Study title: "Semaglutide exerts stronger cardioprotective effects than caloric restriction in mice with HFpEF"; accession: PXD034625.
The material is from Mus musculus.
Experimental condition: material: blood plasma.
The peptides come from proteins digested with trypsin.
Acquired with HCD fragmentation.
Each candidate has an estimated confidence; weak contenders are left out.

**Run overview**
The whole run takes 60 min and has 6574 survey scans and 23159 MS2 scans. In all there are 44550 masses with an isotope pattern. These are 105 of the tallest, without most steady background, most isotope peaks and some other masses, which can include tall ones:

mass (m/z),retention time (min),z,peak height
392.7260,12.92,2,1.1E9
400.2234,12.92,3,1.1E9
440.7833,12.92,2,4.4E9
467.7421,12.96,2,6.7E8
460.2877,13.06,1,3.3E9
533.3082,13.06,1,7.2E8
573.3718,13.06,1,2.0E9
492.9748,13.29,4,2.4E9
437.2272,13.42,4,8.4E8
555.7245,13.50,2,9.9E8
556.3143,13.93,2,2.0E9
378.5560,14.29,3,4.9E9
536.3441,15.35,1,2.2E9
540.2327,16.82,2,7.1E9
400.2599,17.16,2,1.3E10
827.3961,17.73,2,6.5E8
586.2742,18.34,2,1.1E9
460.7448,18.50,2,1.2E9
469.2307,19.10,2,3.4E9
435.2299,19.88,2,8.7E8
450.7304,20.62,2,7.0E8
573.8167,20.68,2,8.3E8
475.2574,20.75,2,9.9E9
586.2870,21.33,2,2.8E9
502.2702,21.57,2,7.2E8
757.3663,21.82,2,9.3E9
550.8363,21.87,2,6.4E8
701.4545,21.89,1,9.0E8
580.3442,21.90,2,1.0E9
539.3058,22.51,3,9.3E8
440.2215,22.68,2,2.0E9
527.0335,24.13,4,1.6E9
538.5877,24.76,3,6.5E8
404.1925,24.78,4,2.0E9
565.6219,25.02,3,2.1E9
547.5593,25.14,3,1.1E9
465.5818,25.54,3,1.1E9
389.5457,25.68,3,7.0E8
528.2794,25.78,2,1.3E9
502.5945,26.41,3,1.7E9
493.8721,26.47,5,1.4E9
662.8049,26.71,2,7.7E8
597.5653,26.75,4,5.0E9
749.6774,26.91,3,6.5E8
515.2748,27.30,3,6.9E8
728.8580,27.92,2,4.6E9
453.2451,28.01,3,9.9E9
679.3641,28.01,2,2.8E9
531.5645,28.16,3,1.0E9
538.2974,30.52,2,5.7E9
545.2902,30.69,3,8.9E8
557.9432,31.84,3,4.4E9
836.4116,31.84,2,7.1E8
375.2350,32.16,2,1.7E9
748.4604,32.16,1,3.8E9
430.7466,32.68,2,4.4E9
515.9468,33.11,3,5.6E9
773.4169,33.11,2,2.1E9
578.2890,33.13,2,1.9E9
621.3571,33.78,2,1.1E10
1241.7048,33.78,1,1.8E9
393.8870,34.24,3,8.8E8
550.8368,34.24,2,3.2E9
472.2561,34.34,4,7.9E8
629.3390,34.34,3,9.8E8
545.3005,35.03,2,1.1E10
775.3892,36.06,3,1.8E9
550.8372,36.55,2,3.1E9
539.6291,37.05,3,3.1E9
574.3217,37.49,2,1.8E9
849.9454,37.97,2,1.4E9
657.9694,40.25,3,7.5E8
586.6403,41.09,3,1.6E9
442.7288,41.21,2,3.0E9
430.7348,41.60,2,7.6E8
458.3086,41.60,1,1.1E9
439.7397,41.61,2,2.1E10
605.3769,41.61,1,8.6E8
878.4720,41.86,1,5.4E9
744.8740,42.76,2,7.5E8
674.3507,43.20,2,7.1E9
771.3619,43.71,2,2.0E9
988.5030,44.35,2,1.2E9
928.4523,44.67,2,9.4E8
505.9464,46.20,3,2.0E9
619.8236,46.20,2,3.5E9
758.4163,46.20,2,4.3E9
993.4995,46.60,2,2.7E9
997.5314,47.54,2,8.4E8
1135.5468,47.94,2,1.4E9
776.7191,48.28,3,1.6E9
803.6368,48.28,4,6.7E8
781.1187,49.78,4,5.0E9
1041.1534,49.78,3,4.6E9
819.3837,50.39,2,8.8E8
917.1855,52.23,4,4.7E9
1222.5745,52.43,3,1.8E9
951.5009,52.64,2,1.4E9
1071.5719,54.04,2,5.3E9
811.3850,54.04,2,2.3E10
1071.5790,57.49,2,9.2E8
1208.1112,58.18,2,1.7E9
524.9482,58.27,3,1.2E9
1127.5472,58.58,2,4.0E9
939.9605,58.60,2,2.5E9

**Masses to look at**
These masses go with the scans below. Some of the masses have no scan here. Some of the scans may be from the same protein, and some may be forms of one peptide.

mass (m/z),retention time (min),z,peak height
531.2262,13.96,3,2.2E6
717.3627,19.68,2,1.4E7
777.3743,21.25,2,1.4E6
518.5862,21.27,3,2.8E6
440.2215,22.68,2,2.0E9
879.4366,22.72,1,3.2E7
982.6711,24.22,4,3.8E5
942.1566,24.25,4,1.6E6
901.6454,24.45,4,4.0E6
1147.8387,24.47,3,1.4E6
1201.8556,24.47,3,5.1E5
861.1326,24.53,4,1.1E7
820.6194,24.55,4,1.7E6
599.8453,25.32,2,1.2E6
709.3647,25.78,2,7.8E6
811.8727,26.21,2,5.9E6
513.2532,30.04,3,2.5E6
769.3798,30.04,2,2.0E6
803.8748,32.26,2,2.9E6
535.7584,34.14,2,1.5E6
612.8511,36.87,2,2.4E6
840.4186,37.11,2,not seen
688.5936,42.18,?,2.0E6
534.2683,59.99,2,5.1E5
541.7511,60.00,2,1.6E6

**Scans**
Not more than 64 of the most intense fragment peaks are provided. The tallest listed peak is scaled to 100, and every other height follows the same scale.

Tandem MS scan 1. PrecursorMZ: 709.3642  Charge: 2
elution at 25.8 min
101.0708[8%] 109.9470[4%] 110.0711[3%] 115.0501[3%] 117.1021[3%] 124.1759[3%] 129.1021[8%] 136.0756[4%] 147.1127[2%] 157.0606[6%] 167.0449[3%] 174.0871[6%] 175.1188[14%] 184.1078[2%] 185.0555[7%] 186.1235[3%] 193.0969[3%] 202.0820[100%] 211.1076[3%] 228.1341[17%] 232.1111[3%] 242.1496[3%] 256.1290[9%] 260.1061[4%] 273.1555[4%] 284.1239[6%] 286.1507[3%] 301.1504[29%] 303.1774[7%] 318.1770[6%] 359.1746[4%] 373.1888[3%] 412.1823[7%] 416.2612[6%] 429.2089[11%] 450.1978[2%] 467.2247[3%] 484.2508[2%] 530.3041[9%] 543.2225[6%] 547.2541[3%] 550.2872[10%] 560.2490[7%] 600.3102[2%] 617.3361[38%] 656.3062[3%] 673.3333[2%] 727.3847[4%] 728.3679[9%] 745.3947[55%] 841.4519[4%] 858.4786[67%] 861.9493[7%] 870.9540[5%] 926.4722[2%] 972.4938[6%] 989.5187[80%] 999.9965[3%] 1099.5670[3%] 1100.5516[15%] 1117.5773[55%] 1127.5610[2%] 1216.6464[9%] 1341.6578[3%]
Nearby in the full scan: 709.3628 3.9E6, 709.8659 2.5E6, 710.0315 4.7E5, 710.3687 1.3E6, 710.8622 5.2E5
Interpreted peaks: 175.1188 y1 +R | 303.1774 y2 +Q | 416.2612 y3 +L | 530.3041 y4 +N | 617.3361 y5 +S | 745.3947 y6 +Q | 858.4786 y7 +L | 989.5187 y8 +M | 1117.5773 y9 +Q | 1216.6464 y10 +V | 202.0820 b2 +SN | 301.1504 b3 +V | 429.2089 b4 +Q | 560.2490 b5 +M | 673.3333 b6 +L | 286.1507 y2-17 | 600.3102 y5-17 | 727.3847 y6-18 | 728.3679 y6-17 | 841.4519 y7-17 | 972.4938 y8-17 | 1099.5670 y9-18 | 1100.5516 y9-17 | 550.2872 y9-18^2 | 185.0555 b2-17 | 284.1239 b3-17 | 412.1823 b4-17 | 543.2225 b5-17 | 656.3062 b6-17 | 174.0871 a2 | 273.1555 a3 | 228.1341 internal-VQ | 232.1111 internal-QM-28 | 242.1496 internal-LQ | 260.1061 internal-QM | 359.1746 internal-VQM | 373.1888 internal-QML | 101.0708 imm Q
Sequence: SNVQMLQSNLQR
Confidence: very high

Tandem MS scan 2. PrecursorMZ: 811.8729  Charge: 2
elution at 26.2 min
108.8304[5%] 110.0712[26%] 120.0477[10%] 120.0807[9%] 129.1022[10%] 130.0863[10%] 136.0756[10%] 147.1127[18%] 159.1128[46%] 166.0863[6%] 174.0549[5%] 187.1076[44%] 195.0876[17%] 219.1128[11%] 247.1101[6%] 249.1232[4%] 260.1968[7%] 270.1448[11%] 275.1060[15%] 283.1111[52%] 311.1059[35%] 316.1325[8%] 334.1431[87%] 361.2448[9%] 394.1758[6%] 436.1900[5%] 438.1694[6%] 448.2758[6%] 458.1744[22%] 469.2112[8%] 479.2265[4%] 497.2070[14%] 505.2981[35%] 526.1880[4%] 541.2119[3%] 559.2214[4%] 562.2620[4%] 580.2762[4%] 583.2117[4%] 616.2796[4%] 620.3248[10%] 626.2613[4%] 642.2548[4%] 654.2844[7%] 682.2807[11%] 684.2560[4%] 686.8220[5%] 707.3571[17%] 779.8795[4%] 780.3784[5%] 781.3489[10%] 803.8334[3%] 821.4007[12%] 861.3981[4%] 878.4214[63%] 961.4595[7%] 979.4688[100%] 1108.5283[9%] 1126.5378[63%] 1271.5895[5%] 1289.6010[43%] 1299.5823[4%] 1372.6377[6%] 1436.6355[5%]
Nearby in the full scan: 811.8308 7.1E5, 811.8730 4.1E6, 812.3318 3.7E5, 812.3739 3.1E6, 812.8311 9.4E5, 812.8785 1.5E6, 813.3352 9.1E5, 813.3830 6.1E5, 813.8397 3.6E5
Interpreted peaks: 147.1127 y1 +K | 260.1968 y2 +I | 361.2448 y3 +T | 448.2758 y4 +S | 505.2981 y5 +G | 620.3248 y6 +D | 707.3571 y7 +S | 821.4007 y8 +N | 878.4214 y9 +G | 979.4688 y10 +T | 1126.5378 y11 +F | 1289.6010 y12 +Y | 1436.6355 y13 +M[+15.9949] | 187.1076 b2 +SV | 334.1431 b3 +M[+15.9949] | 497.2070 b4 +Y | 129.1022 y1-18 | 130.0863 y1-17 | 861.3981 y9-17 | 961.4595 y10-18 | 1108.5283 y11-18 | 1271.5895 y12-18 | 1372.6377 y13-64 | 270.1448 b3-64 | 316.1325 b3-18 | 580.2762 b5-64 | 626.2613 b5-18 | 159.1128 a2 | 469.2112 a4 | 247.1101 internal-VM[+15.9949] | 249.1232 internal-FT | 283.1111 internal-M[+15.9949]Y-28 | 311.1059 internal-M[+15.9949]Y | 458.1744 internal-M[+15.9949]YF | 559.2214 internal-M[+15.9949]YFT | 120.0807 imm F | 136.0756 imm Y
Sequence: SVM[+15.9949]YFTGNSDGSTIK
Confidence: very high

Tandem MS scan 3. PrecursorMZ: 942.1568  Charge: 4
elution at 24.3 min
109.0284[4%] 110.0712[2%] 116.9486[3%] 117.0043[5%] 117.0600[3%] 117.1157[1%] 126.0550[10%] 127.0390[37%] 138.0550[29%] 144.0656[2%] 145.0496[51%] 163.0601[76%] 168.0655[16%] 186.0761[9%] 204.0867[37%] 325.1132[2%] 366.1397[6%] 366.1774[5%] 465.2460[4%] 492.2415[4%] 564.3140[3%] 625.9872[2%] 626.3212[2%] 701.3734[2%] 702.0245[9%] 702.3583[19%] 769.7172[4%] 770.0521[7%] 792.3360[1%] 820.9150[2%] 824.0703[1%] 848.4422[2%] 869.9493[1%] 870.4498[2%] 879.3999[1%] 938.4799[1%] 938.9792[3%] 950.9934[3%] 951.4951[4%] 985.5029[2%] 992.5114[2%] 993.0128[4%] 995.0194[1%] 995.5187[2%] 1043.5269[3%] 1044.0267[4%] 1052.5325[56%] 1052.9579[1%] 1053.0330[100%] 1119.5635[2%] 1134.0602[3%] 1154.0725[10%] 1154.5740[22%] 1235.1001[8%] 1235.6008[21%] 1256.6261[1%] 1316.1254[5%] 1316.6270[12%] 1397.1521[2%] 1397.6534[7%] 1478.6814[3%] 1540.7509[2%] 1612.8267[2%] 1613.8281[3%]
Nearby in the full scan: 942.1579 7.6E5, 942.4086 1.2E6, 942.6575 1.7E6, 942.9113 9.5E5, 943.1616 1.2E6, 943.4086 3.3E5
Interpreted peaks: 366.1774 b3 +DIH | 465.2460 b4 +V | 564.3140 b5 +V | 701.3734 b6 +H | 848.4422 b7 +F | 985.5029 b8 +H | 1612.8267 b14 | 138.0550 ox HexNAc fragment | 144.0656 ox HexNAc fragment | 168.0655 ox HexNAc-2H2O | 186.0761 ox HexNAc-H2O | 204.0867 ox HexNAc | 366.1397 ox HexHexNAc | 702.0245 Y1^3 | 769.7172 Y2^3 | 950.9934 Y0^2 | 1052.5325 Y1^2 | 1154.0725 Y2^2 | 1235.1001 Y3^2 | 1316.1254 Y4^2 | 1397.1521 Y5^2 | 110.0712 imm H | 702.3583 Y1^3+i | 770.0521 Y2^3+i | 951.4951 Y0^2+i | 1053.0330 Y1^2+i | 1154.5740 Y2^2+i | 1235.6008 Y3^2+i | 1316.6270 Y4^2+i | 1613.8281 b14+i
Sequence: DIHVVHFHGQTLLDN[+1864.6342]R
Confidence: high

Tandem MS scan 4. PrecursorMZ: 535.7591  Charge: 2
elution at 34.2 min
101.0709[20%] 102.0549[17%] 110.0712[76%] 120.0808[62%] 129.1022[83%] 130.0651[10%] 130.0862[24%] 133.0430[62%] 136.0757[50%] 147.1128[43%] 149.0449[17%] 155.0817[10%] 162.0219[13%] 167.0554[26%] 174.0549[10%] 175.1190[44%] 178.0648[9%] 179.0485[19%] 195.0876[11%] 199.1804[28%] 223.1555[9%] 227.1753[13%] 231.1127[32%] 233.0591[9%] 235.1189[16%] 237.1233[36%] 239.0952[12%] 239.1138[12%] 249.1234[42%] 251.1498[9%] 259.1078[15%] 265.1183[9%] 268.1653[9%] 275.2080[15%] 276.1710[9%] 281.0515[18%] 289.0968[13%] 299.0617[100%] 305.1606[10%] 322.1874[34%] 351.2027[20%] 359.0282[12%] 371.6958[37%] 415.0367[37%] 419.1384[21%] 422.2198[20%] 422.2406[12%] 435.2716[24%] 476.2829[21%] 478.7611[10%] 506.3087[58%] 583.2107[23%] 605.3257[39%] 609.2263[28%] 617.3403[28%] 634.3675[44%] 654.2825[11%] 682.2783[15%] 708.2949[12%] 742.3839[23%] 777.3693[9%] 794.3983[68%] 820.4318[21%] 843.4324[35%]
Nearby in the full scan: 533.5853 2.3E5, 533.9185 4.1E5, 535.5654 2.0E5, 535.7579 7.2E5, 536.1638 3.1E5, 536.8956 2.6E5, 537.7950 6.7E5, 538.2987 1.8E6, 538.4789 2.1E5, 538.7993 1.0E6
Interpreted peaks: 175.1190 y1 +R | 322.1874 y2 +F | 435.2716 y3 +I | 506.3087 y4 +A | 634.3675 y5 +Q | 794.3983 y6 +C[+57.0215] | 305.1606 y2-17 | 617.3403 y5-17 | 777.3693 y6-17 | 259.1078 b2-18 | 419.1384 b3-18 | 102.0549 a1 | 249.1234 a2 | 101.0709 imm Q | 120.0808 imm F | 133.0430 imm C(cam)
Sequence: EFC[+57.0215]QAIFR
Confidence: very high

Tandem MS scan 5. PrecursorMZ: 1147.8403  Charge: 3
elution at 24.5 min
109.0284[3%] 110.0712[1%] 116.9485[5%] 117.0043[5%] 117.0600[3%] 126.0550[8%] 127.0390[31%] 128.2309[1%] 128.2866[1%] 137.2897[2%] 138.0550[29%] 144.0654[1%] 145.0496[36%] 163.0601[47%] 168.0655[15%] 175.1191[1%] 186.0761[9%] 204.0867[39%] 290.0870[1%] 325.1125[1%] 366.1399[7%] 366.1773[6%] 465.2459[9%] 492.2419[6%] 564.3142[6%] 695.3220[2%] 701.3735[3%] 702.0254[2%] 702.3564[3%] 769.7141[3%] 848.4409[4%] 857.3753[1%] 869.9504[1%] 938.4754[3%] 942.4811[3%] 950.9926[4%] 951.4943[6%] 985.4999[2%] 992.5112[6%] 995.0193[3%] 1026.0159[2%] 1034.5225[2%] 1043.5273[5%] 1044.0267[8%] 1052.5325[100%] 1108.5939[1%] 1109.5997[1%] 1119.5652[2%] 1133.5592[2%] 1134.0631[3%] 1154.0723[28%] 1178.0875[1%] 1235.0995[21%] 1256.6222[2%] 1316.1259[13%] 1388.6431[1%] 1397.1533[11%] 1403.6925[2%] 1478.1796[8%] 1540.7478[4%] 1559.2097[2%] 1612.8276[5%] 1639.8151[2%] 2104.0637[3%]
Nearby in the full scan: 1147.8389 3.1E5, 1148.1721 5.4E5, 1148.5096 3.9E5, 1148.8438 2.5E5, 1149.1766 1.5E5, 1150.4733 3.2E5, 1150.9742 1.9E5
Interpreted peaks: 175.1191 y1 +R | 366.1773 b3 +DIH | 465.2459 b4 +V | 564.3142 b5 +V | 701.3735 b6 +H | 848.4409 b7 +F | 985.4999 b8 +H | 1612.8276 b14 | 138.0550 ox HexNAc fragment | 144.0654 ox HexNAc fragment | 168.0655 ox HexNAc-2H2O | 186.0761 ox HexNAc-H2O | 204.0867 ox HexNAc | 366.1399 ox HexHexNAc | 702.0254 Y1^3 | 769.7141 Y2^3 | 950.9926 Y0^2 | 1052.5325 Y1^2 | 1154.0723 Y2^2 | 1235.0995 Y3^2 | 1316.1259 Y4^2 | 1397.1533 Y5^2 | 2104.0637 Y1 | 110.0712 imm H | 702.3564 Y1^3+i | 951.4943 Y0^2+i
Sequence: DIHVVHFHGQTLLDN[+1540.5285]R
Confidence: high

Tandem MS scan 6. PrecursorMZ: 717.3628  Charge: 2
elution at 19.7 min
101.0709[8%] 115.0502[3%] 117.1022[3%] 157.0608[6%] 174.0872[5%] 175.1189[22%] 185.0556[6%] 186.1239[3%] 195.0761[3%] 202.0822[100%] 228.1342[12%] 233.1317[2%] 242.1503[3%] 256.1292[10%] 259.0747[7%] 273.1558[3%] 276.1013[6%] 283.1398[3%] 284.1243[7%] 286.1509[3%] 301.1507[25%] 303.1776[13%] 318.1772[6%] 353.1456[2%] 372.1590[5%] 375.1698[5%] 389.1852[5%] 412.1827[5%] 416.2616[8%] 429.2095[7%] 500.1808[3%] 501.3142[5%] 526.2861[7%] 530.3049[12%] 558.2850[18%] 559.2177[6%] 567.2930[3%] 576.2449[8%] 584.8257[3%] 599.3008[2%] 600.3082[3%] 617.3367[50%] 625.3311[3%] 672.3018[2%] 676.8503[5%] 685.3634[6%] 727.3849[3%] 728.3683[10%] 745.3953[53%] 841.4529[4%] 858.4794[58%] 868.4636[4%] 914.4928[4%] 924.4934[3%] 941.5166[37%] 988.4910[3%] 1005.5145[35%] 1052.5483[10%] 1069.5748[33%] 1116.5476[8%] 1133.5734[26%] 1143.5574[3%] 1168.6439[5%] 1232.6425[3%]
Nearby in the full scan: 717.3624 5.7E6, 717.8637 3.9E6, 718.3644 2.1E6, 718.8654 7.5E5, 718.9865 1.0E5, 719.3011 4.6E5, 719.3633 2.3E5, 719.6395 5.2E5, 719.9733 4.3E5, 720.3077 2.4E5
Relative to scan 1, the neutral mass is about 16.00 Da heavier. Shared peaks include scan 1's b4, y1, y2, y3, y4, y5, y6 and y7. Shifted by that mass: that scan's b5 to 576.2449, y8 to 1005.5145, y9 to 1133.5734, y10 to 1232.6425.
Interpreted peaks: 175.1189 y1 +R | 303.1776 y2 +Q | 416.2616 y3 +L | 530.3049 y4 +N | 617.3367 y5 +S | 745.3953 y6 +Q | 858.4794 y7 +L | 1005.5145 y8 +M[+15.9949] | 1133.5734 y9 +Q | 567.2930 y9^2 | 1232.6425 y10 +V | 202.0822 b2 +SN | 301.1507 b3 +V | 429.2095 b4 +Q | 576.2449 b5 +M[+15.9949] | 286.1509 y2-17 | 600.3082 y5-17 | 727.3849 y6-18 | 728.3683 y6-17 | 841.4529 y7-17 | 941.5166 y8-64 | 988.4910 y8-17 | 1069.5748 y9-64 | 1116.5476 y9-17 | 558.2850 y9-18^2 | 1168.6439 y10-64 | 185.0556 b2-17 | 283.1398 b3-18 | 284.1243 b3-17 | 412.1827 b4-17 | 559.2177 b5-17 | 625.3311 b6-64 | 672.3018 b6-17 | 174.0872 a2 | 273.1558 a3 | 685.3634 p-64^2 | 228.1342 internal-VQ | 242.1503 internal-LQ | 276.1013 internal-QM[+15.9949] | 375.1698 internal-VQM[+15.9949] | 389.1852 internal-QM[+15.9949]L | 101.0709 imm Q
Sequence: SNVQM[+15.9949]LQSNLQR
Confidence: very high

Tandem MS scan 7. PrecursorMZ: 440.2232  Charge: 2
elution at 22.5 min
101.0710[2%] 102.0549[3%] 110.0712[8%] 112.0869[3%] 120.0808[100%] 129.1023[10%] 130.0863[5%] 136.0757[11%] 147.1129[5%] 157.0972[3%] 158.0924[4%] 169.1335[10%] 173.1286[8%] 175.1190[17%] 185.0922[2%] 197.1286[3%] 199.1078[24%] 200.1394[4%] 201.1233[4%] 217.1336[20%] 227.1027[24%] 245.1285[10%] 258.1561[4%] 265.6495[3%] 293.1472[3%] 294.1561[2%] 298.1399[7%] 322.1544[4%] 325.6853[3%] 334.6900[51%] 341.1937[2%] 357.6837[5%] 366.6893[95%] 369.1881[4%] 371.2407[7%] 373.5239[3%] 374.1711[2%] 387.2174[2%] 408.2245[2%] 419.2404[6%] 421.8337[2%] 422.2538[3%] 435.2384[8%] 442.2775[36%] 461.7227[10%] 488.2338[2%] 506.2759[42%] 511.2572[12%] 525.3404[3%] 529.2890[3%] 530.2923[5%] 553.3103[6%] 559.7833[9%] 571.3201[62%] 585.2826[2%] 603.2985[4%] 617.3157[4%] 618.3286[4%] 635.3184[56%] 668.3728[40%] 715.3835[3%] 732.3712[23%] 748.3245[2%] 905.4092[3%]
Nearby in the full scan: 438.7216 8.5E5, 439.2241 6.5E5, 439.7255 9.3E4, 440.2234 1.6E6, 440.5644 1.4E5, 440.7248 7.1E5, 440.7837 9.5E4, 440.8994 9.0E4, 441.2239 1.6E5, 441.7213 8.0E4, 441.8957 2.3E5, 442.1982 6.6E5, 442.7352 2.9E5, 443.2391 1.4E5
Interpreted peaks: 175.1190 y1 +R | 322.1544 y2 +M[+15.9949] | 435.2384 y3 +L | 506.2759 y4 +A | 635.3184 y5 +E | 732.3712 y6 +P | 366.6893 y6^2 | 245.1285 b2 +FP | 374.1711 b3 +E | 158.0924 y1-17 | 258.1561 y2-64 | 371.2407 y3-64 | 442.2775 y4-64 | 571.3201 y5-64 | 668.3728 y6-64 | 334.6900 y6-64^2 | 357.6837 y6-18^2 | 217.1336 a2 | 408.2245 p-64^2 | 199.1078 internal-PE-28 | 227.1027 internal-PE | 298.1399 internal-PEA | 102.0549 imm E | 112.0869 imm R-17 | 120.0808 imm F
Sequence: FPEALM[+15.9949]R
Confidence: very high

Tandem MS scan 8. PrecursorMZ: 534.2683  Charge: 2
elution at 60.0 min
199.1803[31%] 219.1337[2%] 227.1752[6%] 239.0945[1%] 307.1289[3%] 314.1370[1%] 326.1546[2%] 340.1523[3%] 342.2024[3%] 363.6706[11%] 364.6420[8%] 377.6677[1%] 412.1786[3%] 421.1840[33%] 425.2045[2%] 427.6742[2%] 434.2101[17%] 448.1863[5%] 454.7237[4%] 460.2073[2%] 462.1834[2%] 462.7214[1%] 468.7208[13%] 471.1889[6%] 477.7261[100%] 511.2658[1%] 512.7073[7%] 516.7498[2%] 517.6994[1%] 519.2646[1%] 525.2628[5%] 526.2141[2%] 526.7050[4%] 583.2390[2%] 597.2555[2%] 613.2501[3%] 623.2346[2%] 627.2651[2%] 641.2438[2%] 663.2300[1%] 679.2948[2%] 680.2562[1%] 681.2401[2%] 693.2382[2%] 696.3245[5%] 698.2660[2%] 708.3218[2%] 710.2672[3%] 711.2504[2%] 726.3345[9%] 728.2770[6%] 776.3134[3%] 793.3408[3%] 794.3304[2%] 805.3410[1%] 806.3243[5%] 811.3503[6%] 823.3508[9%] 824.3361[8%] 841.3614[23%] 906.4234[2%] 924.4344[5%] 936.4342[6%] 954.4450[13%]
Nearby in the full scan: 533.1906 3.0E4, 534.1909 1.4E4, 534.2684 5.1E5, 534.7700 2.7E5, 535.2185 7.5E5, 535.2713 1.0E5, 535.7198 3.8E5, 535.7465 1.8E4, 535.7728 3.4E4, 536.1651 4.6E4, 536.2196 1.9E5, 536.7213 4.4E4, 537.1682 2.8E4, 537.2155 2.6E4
Interpreted peaks: 219.1337 y2 +SL | 627.2651 y6 | 726.3345 y7 +V | 841.3614 y8 +D | 954.4450 y9 +L | 227.1752 b2 +LL | 342.2024 b3 +D | 679.2948 b6 +VAE[+37.9469] | 936.4342 b9 +LGS | 708.3218 y7-18 | 823.3508 y8-18 | 199.1803 a2 | 525.2628 p-18^2
Sequence: LLDVAELGSL and a calcium ion in place of two protons (+37.947 Da), position not fixed by the fragments
Confidence: high

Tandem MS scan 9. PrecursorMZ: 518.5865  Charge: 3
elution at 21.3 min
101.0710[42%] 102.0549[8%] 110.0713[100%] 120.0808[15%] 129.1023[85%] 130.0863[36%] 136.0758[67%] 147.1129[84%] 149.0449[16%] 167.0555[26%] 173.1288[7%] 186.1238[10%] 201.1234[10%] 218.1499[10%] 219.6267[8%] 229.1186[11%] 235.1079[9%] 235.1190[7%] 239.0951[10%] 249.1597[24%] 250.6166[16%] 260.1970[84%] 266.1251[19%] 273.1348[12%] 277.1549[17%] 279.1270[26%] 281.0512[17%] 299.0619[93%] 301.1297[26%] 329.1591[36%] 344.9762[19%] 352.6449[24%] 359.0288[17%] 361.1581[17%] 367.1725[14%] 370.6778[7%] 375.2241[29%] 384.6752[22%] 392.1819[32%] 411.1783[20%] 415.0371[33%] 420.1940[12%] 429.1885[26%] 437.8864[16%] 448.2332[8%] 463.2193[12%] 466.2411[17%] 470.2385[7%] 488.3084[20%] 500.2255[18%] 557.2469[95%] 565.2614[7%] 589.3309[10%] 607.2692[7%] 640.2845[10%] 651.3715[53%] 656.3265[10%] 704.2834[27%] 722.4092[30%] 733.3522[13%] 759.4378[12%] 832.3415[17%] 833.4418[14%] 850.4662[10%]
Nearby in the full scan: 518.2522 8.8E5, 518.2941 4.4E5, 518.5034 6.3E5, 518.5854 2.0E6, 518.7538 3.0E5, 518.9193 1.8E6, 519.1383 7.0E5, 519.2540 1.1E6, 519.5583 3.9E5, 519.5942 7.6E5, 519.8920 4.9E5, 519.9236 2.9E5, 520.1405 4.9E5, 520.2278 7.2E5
Interpreted peaks: 147.1129 y1 +K | 260.1970 y2 +I | 375.2241 y3 +D | 488.3084 y4 +I | 651.3715 y5 +Y | 722.4092 y6 +A | 850.4662 y7 +Q | 301.1297 b2 +HY | 429.1885 b3 +Q | 500.2255 b4 +A | 250.6166 b4^2 | 557.2469 b5 +G | 279.1270 b5^2 | 704.2834 b6 +M[+15.9949] | 352.6449 b6^2 | 832.3415 b7 +Q | 129.1023 y1-18 | 130.0863 y1-17 | 833.4418 y7-17 | 411.1783 b3-18 | 640.2845 b6-64 | 273.1348 a2 | 201.1234 internal-ID-28 | 229.1186 internal-ID | 235.1079 internal-AY | 249.1597 internal-YI-28 | 277.1549 internal-YI | 392.1819 internal-YID | 463.2193 internal-AYID | 101.0710 imm Q | 110.0713 imm H | 136.0758 imm Y
Sequence: HYQAGM[+15.9949]QAYIDIK
Confidence: very high

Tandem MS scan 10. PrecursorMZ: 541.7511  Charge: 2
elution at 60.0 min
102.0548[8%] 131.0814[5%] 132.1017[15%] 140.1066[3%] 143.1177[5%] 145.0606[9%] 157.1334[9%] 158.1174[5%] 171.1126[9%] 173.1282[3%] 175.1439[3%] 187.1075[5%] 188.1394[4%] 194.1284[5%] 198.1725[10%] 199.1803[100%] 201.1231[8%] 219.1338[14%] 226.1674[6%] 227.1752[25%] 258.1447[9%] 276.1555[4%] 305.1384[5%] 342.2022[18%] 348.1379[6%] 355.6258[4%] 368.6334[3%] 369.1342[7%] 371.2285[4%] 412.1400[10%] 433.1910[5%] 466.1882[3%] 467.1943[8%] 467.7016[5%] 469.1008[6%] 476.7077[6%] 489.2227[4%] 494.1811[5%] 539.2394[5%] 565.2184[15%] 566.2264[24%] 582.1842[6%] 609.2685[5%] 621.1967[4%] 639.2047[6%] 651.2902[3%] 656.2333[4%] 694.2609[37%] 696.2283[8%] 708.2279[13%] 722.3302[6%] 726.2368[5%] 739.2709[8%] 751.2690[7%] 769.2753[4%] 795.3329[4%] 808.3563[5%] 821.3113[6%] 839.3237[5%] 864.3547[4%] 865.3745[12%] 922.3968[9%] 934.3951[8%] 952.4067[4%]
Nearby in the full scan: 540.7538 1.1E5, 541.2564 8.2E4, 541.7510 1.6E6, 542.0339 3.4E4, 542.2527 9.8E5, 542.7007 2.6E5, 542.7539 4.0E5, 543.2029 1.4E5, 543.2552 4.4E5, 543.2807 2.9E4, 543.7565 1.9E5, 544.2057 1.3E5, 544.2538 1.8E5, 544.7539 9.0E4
Compared with scan 8, the neutral mass is about 14.97 Da heavier. Recurring here: scan 8's b2 and y2. Shifted by that mass: scan 8's b6 to 694.2609.
Interpreted peaks: 132.1017 y1 +L | 219.1338 y2 +S | 276.1555 y3 +G | 227.1752 b2 +LL | 494.1811 b4 +D[+52.9115]V | 565.2184 b5 +A | 694.2609 b6 +E | 201.1231 y2-18 | 258.1447 y3-18 | 371.2285 y4-18 | 199.1803 a2 | 466.1882 a4 | 143.1177 internal-VA-28 | 145.0606 internal-GS | 171.1126 internal-VA | 102.0548 imm E
Sequence: LLDVAELGSL with an iron(III) ion in place of three protons (+52.911 Da); the site is not settled
Confidence: high

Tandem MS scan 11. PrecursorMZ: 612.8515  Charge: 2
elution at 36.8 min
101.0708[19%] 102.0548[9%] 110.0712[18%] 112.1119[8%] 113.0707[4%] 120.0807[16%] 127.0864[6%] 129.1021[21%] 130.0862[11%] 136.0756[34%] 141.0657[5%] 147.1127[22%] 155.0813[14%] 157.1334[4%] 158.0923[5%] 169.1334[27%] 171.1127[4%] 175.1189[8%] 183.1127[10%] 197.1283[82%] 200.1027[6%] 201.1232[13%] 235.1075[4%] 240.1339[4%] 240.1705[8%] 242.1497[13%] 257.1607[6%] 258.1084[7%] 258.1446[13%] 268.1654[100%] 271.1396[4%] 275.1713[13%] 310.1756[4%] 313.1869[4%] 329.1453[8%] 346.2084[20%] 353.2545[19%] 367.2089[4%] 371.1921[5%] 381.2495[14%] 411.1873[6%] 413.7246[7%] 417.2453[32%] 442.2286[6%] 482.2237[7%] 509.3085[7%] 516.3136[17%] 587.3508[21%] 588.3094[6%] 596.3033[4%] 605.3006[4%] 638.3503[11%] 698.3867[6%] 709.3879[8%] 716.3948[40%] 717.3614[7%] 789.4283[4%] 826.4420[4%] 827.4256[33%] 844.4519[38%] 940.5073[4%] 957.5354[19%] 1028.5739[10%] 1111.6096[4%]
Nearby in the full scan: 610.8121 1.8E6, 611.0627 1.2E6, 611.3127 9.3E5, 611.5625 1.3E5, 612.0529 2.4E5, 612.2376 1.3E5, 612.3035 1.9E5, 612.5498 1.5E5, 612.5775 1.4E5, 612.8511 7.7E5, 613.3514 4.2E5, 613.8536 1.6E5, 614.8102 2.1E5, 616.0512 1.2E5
Interpreted peaks: 147.1127 y1 +K | 275.1713 y2 +Q | 346.2084 y3 +A | 417.2453 y4 +A | 516.3136 y5 +V | 587.3508 y6 +A | 716.3948 y7 +E | 844.4519 y8 +Q | 957.5354 y9 +L | 1028.5739 y10 +A | 197.1283 b2 +[+26.0157]-LG | 268.1654 b3 +A | 381.2495 b4 +L | 509.3085 b5 +Q | 638.3503 b6 +E | 709.3879 b7 +A | 129.1021 y1-18 | 130.0862 y1-17 | 257.1607 y2-18 | 258.1446 y2-17 | 698.3867 y7-18 | 826.4420 y8-18 | 827.4256 y8-17 | 413.7246 y8-18^2 | 940.5073 y9-17 | 112.1119 a1 | 169.1334 a2 | 240.1705 a3 | 353.2545 a4 | 171.1127 internal-AV | 200.1027 internal-AQ | 242.1497 internal-LQ | 258.1084 internal-QE | 271.1396 internal-AAQ | 313.1869 internal-ALQ | 329.1453 internal-QEA | 371.1921 internal-LQE | 442.2286 internal-ALQE | 101.0708 imm Q | 102.0548 imm E
Sequence: [+26.0157]-LGALQEAVAAQK
Confidence: high

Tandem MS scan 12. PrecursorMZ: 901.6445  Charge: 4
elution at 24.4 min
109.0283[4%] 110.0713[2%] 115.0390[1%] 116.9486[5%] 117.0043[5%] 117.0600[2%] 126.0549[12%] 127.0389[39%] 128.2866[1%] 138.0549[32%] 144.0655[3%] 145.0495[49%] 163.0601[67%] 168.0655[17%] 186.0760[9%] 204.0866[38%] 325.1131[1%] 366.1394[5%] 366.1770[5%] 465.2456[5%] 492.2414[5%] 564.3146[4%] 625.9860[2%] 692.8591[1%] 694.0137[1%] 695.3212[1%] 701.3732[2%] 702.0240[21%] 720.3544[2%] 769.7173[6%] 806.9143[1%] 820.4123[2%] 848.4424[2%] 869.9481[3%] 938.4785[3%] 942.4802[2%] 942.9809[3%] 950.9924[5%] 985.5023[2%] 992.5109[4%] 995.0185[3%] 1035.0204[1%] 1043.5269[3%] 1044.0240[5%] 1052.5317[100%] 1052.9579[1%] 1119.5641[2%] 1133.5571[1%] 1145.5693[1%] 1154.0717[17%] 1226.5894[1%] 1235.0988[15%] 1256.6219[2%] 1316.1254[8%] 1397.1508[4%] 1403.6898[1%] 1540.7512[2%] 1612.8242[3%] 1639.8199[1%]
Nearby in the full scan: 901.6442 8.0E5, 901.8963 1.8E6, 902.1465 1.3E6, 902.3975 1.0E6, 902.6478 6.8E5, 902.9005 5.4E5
Interpreted peaks: 366.1770 b3 +DIH | 465.2456 b4 +V | 564.3146 b5 +V | 701.3732 b6 +H | 848.4424 b7 +F | 985.5023 b8 +H | 692.8591 b12^2 | 1612.8242 b14 +LD | 806.9143 b14^2 | 138.0549 ox HexNAc fragment | 144.0655 ox HexNAc fragment | 168.0655 ox HexNAc-2H2O | 186.0760 ox HexNAc-H2O | 204.0866 ox HexNAc | 366.1394 ox HexHexNAc | 702.0240 Y1^3 | 769.7173 Y2^3 | 950.9924 Y0^2 | 1052.5317 Y1^2 | 1154.0717 Y2^2 | 1235.0988 Y3^2 | 1316.1254 Y4^2 | 1397.1508 Y5^2 | 110.0713 imm H
Sequence: DIHVVHFHGQTLLDN[+1702.5813]R
Confidence: high

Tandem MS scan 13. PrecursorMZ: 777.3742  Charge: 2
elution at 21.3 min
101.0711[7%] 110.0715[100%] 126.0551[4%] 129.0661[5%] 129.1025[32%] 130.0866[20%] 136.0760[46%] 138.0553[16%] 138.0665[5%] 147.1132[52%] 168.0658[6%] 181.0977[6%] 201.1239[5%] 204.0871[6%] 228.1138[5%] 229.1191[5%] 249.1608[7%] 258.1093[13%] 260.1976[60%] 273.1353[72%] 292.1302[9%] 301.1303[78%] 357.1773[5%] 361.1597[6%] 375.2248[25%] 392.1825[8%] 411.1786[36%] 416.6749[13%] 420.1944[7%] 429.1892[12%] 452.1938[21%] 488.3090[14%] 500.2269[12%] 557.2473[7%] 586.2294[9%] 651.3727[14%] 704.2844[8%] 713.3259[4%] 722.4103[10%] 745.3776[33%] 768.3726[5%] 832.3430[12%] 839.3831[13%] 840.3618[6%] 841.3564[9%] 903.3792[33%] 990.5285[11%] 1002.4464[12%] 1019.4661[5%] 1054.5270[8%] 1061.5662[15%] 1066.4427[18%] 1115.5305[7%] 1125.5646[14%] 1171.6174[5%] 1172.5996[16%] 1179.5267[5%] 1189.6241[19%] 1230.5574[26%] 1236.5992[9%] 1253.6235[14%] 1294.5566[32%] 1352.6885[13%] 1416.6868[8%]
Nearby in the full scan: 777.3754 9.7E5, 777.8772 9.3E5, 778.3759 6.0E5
Same neutral mass as scan 9, at another charge and at about the same time. Shared peaks include scan 9's b6, b7, y1, y2, y3, y4, y5 and y6.
Interpreted peaks: 147.1132 y1 +K | 260.1976 y2 +I | 375.2248 y3 +D | 488.3090 y4 +I | 651.3727 y5 +Y | 722.4103 y6 +A | 1054.5270 y9 +GM[+15.9949]Q | 1125.5646 y10 +A | 1253.6235 y11 +Q | 1416.6868 y12 +Y | 301.1303 b2 +HY | 429.1892 b3 +Q | 500.2269 b4 +A | 557.2473 b5 +G | 704.2844 b6 +M[+15.9949] | 832.3430 b7 +Q | 416.6749 b7^2 | 903.3792 b8 +A | 452.1938 b8^2 | 1066.4427 b9 +Y | 1179.5267 b10 +I | 1294.5566 b11 +D | 129.1025 y1-18 | 130.0866 y1-17 | 990.5285 y9-64 | 1061.5662 y10-64 | 1189.6241 y11-64 | 1236.5992 y11-17 | 1352.6885 y12-64 | 411.1786 b3-18 | 839.3831 b8-64 | 1002.4464 b9-64 | 1115.5305 b10-64 | 1230.5574 b11-64 | 273.1353 a2 | 745.3776 p-64^2 | 768.3726 p-18^2 | 129.0661 internal-AG | 201.1239 internal-ID-28 | 229.1191 internal-ID | 292.1302 internal-YQ | 392.1825 internal-YID | 101.0711 imm Q | 110.0715 imm H | 136.0760 imm Y
Sequence: HYQAGM[+15.9949]QAYIDIK
Confidence: very high

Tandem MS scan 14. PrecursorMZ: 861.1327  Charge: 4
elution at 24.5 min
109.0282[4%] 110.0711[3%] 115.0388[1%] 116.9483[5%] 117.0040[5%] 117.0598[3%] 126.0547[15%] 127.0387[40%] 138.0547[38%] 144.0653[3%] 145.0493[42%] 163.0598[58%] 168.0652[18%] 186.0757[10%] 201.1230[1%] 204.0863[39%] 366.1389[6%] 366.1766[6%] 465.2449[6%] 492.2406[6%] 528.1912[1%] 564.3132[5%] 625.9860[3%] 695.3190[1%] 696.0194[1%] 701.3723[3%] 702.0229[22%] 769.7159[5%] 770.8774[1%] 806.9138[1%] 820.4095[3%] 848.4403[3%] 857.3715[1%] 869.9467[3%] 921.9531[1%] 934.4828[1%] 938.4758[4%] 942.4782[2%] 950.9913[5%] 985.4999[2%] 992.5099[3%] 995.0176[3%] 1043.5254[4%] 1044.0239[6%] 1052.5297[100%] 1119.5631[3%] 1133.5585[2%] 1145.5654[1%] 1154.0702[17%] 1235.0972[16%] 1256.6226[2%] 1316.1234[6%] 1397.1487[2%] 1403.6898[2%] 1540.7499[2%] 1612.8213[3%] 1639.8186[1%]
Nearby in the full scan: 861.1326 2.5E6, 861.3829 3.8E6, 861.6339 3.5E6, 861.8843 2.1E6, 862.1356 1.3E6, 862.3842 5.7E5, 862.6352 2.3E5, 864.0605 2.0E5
Interpreted peaks: 366.1766 b3 +DIH | 465.2449 b4 +V | 564.3132 b5 +V | 701.3723 b6 +H | 848.4403 b7 +F | 985.4999 b8 +H | 1612.8213 b14 | 806.9138 b14^2 | 201.1230 a2 | 138.0547 ox HexNAc fragment | 144.0653 ox HexNAc fragment | 168.0652 ox HexNAc-2H2O | 186.0757 ox HexNAc-H2O | 204.0863 ox HexNAc | 366.1389 ox HexHexNAc | 528.1912 ox Hex2HexNAc | 702.0229 Y1^3 | 769.7159 Y2^3 | 950.9913 Y0^2 | 1052.5297 Y1^2 | 1154.0702 Y2^2 | 1235.0972 Y3^2 | 1316.1234 Y4^2 | 1397.1487 Y5^2 | 110.0711 imm H
Sequence: DIHVVHFHGQTLLDN[+1540.5285]R
Confidence: high

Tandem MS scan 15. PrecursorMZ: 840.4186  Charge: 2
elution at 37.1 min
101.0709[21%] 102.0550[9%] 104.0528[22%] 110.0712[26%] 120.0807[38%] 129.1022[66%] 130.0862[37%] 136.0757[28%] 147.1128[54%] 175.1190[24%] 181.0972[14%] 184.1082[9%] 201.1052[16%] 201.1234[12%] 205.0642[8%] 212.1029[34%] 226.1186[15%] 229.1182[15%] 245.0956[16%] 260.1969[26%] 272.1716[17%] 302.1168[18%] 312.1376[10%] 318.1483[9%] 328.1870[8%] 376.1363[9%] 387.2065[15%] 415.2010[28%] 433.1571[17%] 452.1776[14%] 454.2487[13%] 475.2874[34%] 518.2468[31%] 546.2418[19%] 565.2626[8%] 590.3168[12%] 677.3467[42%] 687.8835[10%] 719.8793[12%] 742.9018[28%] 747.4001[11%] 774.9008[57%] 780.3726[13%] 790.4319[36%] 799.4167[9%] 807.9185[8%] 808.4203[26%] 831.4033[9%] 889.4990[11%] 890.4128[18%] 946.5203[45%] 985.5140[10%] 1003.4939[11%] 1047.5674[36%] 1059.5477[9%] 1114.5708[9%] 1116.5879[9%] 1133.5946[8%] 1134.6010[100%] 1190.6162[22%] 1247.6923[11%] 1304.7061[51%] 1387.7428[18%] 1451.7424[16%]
Interpreted peaks: 147.1128 y1 +K | 260.1969 y2 +I | 475.2874 y4 +SQ | 590.3168 y5 +D | 677.3467 y6 +S | 790.4319 y7 +I | 889.4990 y8 +V | 946.5203 y9 +G | 1047.5674 y10 +T | 1134.6010 y11 +S | 1247.6923 y12 +L | 1304.7061 y13 +G | 1451.7424 y14 +M[+15.9949] | 774.9008 y15^2 +P | 376.1363 b3 +MPM[+15.9949] | 433.1571 b4 +G | 546.2418 b5 +L | 890.4128 b9 | 1003.4939 b10 +I | 129.1022 y1-18 | 130.0862 y1-17 | 1116.5879 y11-18 | 1387.7428 y14-64 | 742.9018 y15-64^2 | 312.1376 b3-64 | 201.1052 a2 | 518.2468 a5 | 808.4203 p-64^2 | 201.1234 internal-LS | 205.0642 internal-M[+15.9949]G | 245.0956 internal-PM[+15.9949] | 302.1168 internal-PM[+15.9949]G | 318.1483 internal-M[+15.9949]GL | 415.2010 internal-PM[+15.9949]GL | 101.0709 imm Q | 104.0528 imm M
Sequence: MPM[+15.9949]GLSTGVISDSQIK
Confidence: high
Runners-up: M[+15.9949]PMGLSTGVISDSQIK, very low
Localization is not certain.

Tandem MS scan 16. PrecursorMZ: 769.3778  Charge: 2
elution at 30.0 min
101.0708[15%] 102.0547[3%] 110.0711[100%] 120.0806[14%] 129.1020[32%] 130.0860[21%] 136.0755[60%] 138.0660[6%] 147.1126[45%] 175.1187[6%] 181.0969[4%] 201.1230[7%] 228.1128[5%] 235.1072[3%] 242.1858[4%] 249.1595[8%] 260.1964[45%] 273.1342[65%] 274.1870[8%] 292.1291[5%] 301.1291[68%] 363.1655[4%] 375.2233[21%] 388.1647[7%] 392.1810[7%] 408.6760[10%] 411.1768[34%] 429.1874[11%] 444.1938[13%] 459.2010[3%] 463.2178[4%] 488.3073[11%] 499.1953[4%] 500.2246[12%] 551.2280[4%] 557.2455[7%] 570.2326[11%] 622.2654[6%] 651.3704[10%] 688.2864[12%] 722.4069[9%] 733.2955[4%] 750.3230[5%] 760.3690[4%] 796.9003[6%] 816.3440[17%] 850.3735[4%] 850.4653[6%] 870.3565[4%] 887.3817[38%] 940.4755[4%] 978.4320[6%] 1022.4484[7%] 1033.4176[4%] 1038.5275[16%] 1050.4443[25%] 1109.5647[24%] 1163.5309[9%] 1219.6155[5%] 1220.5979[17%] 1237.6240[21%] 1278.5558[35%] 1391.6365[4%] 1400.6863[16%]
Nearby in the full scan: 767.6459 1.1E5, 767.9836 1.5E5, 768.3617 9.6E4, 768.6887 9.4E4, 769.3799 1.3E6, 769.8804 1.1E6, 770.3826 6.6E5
Relative to scan 13, the neutral mass is about 15.99 Da lighter. The peaks in common include that scan's b4, b5, y1, y2, y3, y4, y5 and y6. Moved by the same mass, divided by the ion's charge: that scan's b6 to 688.2864, b7 to 816.3440, b7^2 to 408.6760, b8 to 887.3817, b8^2 to 444.1938.
Interpreted peaks: 147.1126 y1 +K | 260.1964 y2 +I | 375.2233 y3 +D | 488.3073 y4 +I | 651.3704 y5 +Y | 722.4069 y6 +A | 850.4653 y7 +Q | 1038.5275 y9 +GM | 1109.5647 y10 +A | 1237.6240 y11 +Q | 1400.6863 y12 +Y | 301.1291 b2 +HY | 429.1874 b3 +Q | 500.2246 b4 +A | 557.2455 b5 +G | 688.2864 b6 +M | 816.3440 b7 +Q | 408.6760 b7^2 | 887.3817 b8 +A | 444.1938 b8^2 | 1050.4443 b9 +Y | 1163.5309 b10 +I | 1278.5558 b11 +D | 1391.6365 b12 +I | 129.1020 y1-18 | 130.0860 y1-17 | 242.1858 y2-18 | 1219.6155 y11-18 | 1220.5979 y11-17 | 411.1768 b3-18 | 870.3565 b8-17 | 1033.4176 b9-17 | 273.1342 a2 | 1022.4484 a9 | 760.3690 p-18^2 | 235.1072 internal-AY | 292.1291 internal-YQ | 363.1655 internal-YQA | 388.1647 internal-QAGM | 392.1810 internal-YID | 463.2178 internal-AYID | 101.0708 imm Q | 110.0711 imm H | 136.0755 imm Y
Sequence: HYQAGMQAYIDIK
Confidence: very high

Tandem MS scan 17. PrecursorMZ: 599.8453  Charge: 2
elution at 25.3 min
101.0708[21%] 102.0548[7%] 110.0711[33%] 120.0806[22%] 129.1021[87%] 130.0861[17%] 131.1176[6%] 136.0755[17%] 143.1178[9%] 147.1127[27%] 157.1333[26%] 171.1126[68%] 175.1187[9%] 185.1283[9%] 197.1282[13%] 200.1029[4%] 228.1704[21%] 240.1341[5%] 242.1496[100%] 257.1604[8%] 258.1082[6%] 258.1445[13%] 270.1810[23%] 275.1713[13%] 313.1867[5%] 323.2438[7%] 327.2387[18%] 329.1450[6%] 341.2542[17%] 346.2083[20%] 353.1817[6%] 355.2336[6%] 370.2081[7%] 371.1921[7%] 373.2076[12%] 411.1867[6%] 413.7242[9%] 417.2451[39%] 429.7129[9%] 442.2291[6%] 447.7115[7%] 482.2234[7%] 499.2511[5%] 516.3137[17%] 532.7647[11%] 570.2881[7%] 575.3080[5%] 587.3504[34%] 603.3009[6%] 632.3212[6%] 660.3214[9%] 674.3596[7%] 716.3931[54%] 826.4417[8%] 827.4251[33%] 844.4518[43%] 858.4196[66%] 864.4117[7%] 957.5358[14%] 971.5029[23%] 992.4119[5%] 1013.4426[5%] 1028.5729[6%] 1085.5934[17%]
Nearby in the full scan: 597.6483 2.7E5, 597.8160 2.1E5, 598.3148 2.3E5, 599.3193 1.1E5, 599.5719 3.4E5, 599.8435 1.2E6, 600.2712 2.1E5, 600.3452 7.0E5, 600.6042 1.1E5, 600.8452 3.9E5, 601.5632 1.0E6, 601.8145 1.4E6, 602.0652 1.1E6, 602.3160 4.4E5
Compared with scan 11, the neutral mass is about 26.01 Da lighter. Recurring here: that scan's y3, y4, y5, y6, y7, y8, y9 and y10. Shifted by that mass: that scan's b2 to 171.1126, b3 to 242.1496, b4 to 355.2336.
Interpreted peaks: 147.1127 y1 +K | 275.1713 y2 +Q | 346.2083 y3 +A | 417.2451 y4 +A | 516.3137 y5 +V | 587.3504 y6 +A | 716.3931 y7 +E | 844.4518 y8 +Q | 957.5358 y9 +L | 1028.5729 y10 +A | 1085.5934 y11 +G | 171.1126 b2 +LG | 242.1496 b3 +A | 355.2336 b4 +L | 129.1021 y1-18 | 130.0861 y1-17 | 257.1604 y2-18 | 258.1445 y2-17 | 826.4417 y8-18 | 827.4251 y8-17 | 413.7242 y8-18^2 | 143.1178 a2 | 327.2387 a4 | 157.1333 internal-AL-28 | 185.1283 internal-AL | 200.1029 internal-AQ | 258.1082 internal-QE | 313.1867 internal-ALQ | 329.1450 internal-QEA | 353.1817 internal-LQE-18 | 370.2081 internal-GALQ | 371.1921 internal-LQE | 442.2291 internal-ALQE | 101.0708 imm Q | 102.0548 imm E
Sequence: LGALQEAVAAQK
Confidence: very high

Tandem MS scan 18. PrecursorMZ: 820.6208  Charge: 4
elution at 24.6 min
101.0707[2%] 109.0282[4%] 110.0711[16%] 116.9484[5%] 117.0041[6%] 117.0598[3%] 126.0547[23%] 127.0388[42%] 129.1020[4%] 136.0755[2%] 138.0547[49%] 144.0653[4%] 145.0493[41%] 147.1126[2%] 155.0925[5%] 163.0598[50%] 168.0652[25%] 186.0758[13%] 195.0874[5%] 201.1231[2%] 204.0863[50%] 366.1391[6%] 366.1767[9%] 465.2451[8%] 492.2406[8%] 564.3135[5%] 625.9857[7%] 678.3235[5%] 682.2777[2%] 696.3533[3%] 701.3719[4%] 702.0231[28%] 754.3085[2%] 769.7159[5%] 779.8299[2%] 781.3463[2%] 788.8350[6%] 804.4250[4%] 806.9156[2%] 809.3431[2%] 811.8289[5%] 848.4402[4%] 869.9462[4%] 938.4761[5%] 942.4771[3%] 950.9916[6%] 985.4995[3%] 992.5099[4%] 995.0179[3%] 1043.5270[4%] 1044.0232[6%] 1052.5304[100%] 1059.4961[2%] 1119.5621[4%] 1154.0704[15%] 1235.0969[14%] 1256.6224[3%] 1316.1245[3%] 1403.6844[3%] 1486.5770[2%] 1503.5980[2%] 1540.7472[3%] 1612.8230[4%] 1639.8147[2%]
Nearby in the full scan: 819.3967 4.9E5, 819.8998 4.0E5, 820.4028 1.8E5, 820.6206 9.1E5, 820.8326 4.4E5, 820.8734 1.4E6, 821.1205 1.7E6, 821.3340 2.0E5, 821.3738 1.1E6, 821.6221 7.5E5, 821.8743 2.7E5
Interpreted peaks: 366.1767 b3 +DIH | 465.2451 b4 +V | 564.3135 b5 +V | 701.3719 b6 +H | 848.4402 b7 +F | 985.4995 b8 +H | 1612.8230 b14 | 806.9156 b14^2 | 201.1231 a2 | 138.0547 ox HexNAc fragment | 144.0653 ox HexNAc fragment | 168.0652 ox HexNAc-2H2O | 186.0758 ox HexNAc-H2O | 204.0863 ox HexNAc | 366.1391 ox HexHexNAc | 702.0231 Y1^3 | 769.7159 Y2^3 | 950.9916 Y0^2 | 1052.5304 Y1^2 | 1154.0704 Y2^2 | 1235.0969 Y3^2 | 1316.1245 Y4^2 | 195.0874 internal-HG | 101.0707 imm Q | 110.0711 imm H
Sequence: DIHVVHFHGQTLLDN[+1378.4757]R
Confidence: high

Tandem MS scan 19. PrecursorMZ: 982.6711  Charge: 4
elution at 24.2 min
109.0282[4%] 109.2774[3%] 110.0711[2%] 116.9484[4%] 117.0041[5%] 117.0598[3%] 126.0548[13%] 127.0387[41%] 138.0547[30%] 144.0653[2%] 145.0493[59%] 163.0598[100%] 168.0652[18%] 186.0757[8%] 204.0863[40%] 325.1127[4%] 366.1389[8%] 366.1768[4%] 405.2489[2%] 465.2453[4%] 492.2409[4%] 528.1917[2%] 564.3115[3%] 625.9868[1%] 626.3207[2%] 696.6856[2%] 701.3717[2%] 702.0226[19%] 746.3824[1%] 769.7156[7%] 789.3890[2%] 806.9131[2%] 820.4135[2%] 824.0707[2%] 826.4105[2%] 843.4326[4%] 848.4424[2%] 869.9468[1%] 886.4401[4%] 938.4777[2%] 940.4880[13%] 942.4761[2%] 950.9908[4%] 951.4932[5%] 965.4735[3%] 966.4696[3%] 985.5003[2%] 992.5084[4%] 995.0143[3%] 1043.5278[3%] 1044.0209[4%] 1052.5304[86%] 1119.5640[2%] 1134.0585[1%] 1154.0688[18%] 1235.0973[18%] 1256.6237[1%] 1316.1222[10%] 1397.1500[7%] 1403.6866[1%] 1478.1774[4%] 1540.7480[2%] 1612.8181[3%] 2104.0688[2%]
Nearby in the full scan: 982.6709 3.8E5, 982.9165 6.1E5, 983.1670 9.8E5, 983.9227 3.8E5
Interpreted peaks: 366.1768 b3 +DIH | 465.2453 b4 +V | 564.3115 b5 +V | 701.3717 b6 +H | 848.4424 b7 +F | 985.5003 b8 +H | 1612.8181 b14 | 806.9131 b14^2 | 138.0547 ox HexNAc fragment | 144.0653 ox HexNAc fragment | 168.0652 ox HexNAc-2H2O | 186.0757 ox HexNAc-H2O | 204.0863 ox HexNAc | 366.1389 ox HexHexNAc | 528.1917 ox Hex2HexNAc | 702.0226 Y1^3 | 769.7156 Y2^3 | 950.9908 Y0^2 | 1052.5304 Y1^2 | 1154.0688 Y2^2 | 1235.0973 Y3^2 | 1316.1222 Y4^2 | 1397.1500 Y5^2 | 2104.0688 Y1 | 110.0711 imm H | 951.4932 Y0^2+i
Sequence: DIHVVHFHGQTLLDN[+2026.6870]R
Confidence: high

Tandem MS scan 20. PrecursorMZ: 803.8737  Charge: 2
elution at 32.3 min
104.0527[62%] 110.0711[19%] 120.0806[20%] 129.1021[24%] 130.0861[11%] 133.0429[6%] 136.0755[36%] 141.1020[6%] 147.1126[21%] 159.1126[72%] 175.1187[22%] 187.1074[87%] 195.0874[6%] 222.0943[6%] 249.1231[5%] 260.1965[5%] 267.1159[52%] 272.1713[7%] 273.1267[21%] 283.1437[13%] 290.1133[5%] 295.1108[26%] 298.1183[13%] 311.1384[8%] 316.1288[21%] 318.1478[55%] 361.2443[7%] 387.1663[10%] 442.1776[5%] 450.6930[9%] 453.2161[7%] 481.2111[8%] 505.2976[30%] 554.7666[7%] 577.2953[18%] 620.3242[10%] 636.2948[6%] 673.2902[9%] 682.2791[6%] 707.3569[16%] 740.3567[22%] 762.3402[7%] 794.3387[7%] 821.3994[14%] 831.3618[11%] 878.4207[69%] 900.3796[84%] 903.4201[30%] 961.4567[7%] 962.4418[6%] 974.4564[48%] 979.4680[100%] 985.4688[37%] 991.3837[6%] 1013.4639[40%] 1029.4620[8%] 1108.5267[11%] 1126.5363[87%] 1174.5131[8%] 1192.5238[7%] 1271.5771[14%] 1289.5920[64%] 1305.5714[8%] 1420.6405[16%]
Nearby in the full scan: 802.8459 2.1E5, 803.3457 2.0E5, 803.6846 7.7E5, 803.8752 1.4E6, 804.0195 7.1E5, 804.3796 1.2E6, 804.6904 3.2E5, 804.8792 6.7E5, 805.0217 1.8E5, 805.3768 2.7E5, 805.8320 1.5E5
Relative to scan 2, the neutral mass is about 16.00 Da lighter. The peaks in common include scan 2's y5, y6, y7, y8, y9, y10, y11 and y12. Moved by the same mass: that scan's b3 to 318.1478, b4 to 481.2111, y13 to 1420.6405.
Interpreted peaks: 147.1126 y1 +K | 260.1965 y2 +I | 361.2443 y3 +T | 505.2976 y5 +GS | 620.3242 y6 +D | 707.3569 y7 +S | 821.3994 y8 +N | 878.4207 y9 +G | 979.4680 y10 +T | 1126.5363 y11 +F | 1289.5920 y12 +Y | 1420.6405 y13 +M | 187.1074 b2 +SV | 318.1478 b3 +M | 481.2111 b4 +Y | 129.1021 y1-18 | 130.0861 y1-17 | 961.4567 y10-18 | 962.4418 y10-17 | 1108.5267 y11-18 | 554.7666 y11-18^2 | 636.2948 y12-18^2 | 159.1126 a2 | 453.2161 a4 | 249.1231 internal-FT | 267.1159 internal-MY-28 | 283.1437 internal-YF-28 | 295.1108 internal-MY | 311.1384 internal-YF | 442.1776 internal-MYF | 104.0527 imm M | 120.0806 imm F | 136.0755 imm Y
Sequence: SVMYFTGNSDGSTIK
Confidence: very high

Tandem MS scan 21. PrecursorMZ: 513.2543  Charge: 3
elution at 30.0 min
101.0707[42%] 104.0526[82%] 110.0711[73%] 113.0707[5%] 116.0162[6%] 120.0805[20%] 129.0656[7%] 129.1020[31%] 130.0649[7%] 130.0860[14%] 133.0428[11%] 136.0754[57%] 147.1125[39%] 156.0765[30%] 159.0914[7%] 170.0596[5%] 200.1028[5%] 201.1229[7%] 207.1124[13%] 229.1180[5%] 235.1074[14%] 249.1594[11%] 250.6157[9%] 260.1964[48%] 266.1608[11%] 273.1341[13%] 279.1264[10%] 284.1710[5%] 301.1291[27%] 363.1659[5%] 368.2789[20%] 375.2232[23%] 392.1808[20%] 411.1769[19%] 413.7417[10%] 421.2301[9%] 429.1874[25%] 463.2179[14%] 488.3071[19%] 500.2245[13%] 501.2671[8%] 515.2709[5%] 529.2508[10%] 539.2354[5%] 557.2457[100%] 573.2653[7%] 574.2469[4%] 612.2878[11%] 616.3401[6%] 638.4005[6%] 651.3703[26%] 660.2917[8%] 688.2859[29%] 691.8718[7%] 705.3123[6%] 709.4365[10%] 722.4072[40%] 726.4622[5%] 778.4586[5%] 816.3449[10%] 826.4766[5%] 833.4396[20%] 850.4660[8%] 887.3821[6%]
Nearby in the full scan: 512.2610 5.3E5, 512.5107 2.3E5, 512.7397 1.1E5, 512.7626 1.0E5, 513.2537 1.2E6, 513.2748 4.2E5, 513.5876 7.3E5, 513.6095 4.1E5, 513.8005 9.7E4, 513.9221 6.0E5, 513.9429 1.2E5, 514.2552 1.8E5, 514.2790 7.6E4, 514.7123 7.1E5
Same neutral mass as scan 16, at another charge and at about the same time. Recurring here: scan 16's b8, y1, y2, y3, y4, y5, y6 and y7.
Interpreted peaks: 147.1125 y1 +K | 260.1964 y2 +I | 375.2232 y3 +D | 488.3071 y4 +I | 651.3703 y5 +Y | 722.4072 y6 +A | 850.4660 y7 +Q | 301.1291 b2 +HY | 429.1874 b3 +Q | 500.2245 b4 +A | 250.6157 b4^2 | 557.2457 b5 +G | 279.1264 b5^2 | 688.2859 b6 +M | 816.3449 b7 +Q | 887.3821 b8 +A | 129.1020 y1-18 | 130.0860 y1-17 | 833.4396 y7-17 | 411.1769 b3-18 | 539.2354 b5-18 | 573.2653 b10-18^2 | 273.1341 a2 | 529.2508 a5 | 660.2917 a6 | 129.0656 internal-AG | 200.1028 internal-QA | 201.1229 internal-ID-28 | 207.1124 internal-AY-28 | 229.1180 internal-ID | 235.1074 internal-AY | 363.1659 internal-YQA | 392.1808 internal-YID | 463.2179 internal-AYID | 101.0707 imm Q | 104.0526 imm M | 110.0711 imm H | 136.0754 imm Y
Sequence: HYQAGMQAYIDIK
Confidence: very high

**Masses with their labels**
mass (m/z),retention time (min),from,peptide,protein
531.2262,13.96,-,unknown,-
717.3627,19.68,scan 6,SNVQM[+15.9949]LQSNLQR,Clec4f
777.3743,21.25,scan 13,HYQAGM[+15.9949]QAYIDIK,F5
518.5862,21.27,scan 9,HYQAGM[+15.9949]QAYIDIK,F5
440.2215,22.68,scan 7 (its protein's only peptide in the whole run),FPEALM[+15.9949]R,Ctsa (rests on one peptide)
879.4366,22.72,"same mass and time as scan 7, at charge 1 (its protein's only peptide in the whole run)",FPEALM[+15.9949]R,Ctsa (rests on one peptide)
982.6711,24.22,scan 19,DIHVVHFHGQTLLDN[+2026.6870]R,F5
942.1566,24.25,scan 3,DIHVVHFHGQTLLDN[+1864.6342]R,F5
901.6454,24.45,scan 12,DIHVVHFHGQTLLDN[+1702.5813]R,F5
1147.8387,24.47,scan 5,DIHVVHFHGQTLLDN[+1540.5285]R,F5
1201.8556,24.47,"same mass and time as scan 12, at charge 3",DIHVVHFHGQTLLDN[+1702.5813]R,F5
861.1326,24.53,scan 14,DIHVVHFHGQTLLDN[+1540.5285]R,F5
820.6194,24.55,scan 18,DIHVVHFHGQTLLDN[+1378.4757]R,F5
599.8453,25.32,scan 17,LGALQEAVAAQK,Clec4f
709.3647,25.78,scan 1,SNVQMLQSNLQR,Clec4f
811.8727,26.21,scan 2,SVM[+15.9949]YFTGNSDGSTIK,F5
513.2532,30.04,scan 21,HYQAGMQAYIDIK,F5
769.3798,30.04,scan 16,HYQAGMQAYIDIK,F5
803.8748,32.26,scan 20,SVMYFTGNSDGSTIK,F5
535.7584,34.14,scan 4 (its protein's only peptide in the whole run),EFC[+57.0215]QAIFR,Reck (rests on one peptide)
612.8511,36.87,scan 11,[+26.0157]-LGALQEAVAAQK,Clec4f
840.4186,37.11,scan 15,MPM[+15.9949]GLSTGVISDSQIK (site uncertain),F5
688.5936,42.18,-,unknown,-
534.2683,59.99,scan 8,LLDVAELGSL with a calcium ion in place of two protons (+37.947 Da); the site is not settled,Lrg1
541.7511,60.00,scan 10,LLDVAELGSL + an iron(III) ion in place of three protons (+52.911 Da) (site open),Lrg1

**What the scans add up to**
- Scans 1, 6, 11 and 17: 2 peptides of C-type lectin domain family 4 member F (Clec4f, P70194). These scans cover residues 348-359 and 388-399 of its 548 residues.
- Scans 2, 3, 5, 9, 12, 13, 14, 15, 16, 18, 19, 20 and 21: 4 peptides of Coagulation factor V (F5, O88783). These scans cover residues 314-326, 1797-1812, 1868-1883 and 1973-1987 of its 2183 residues.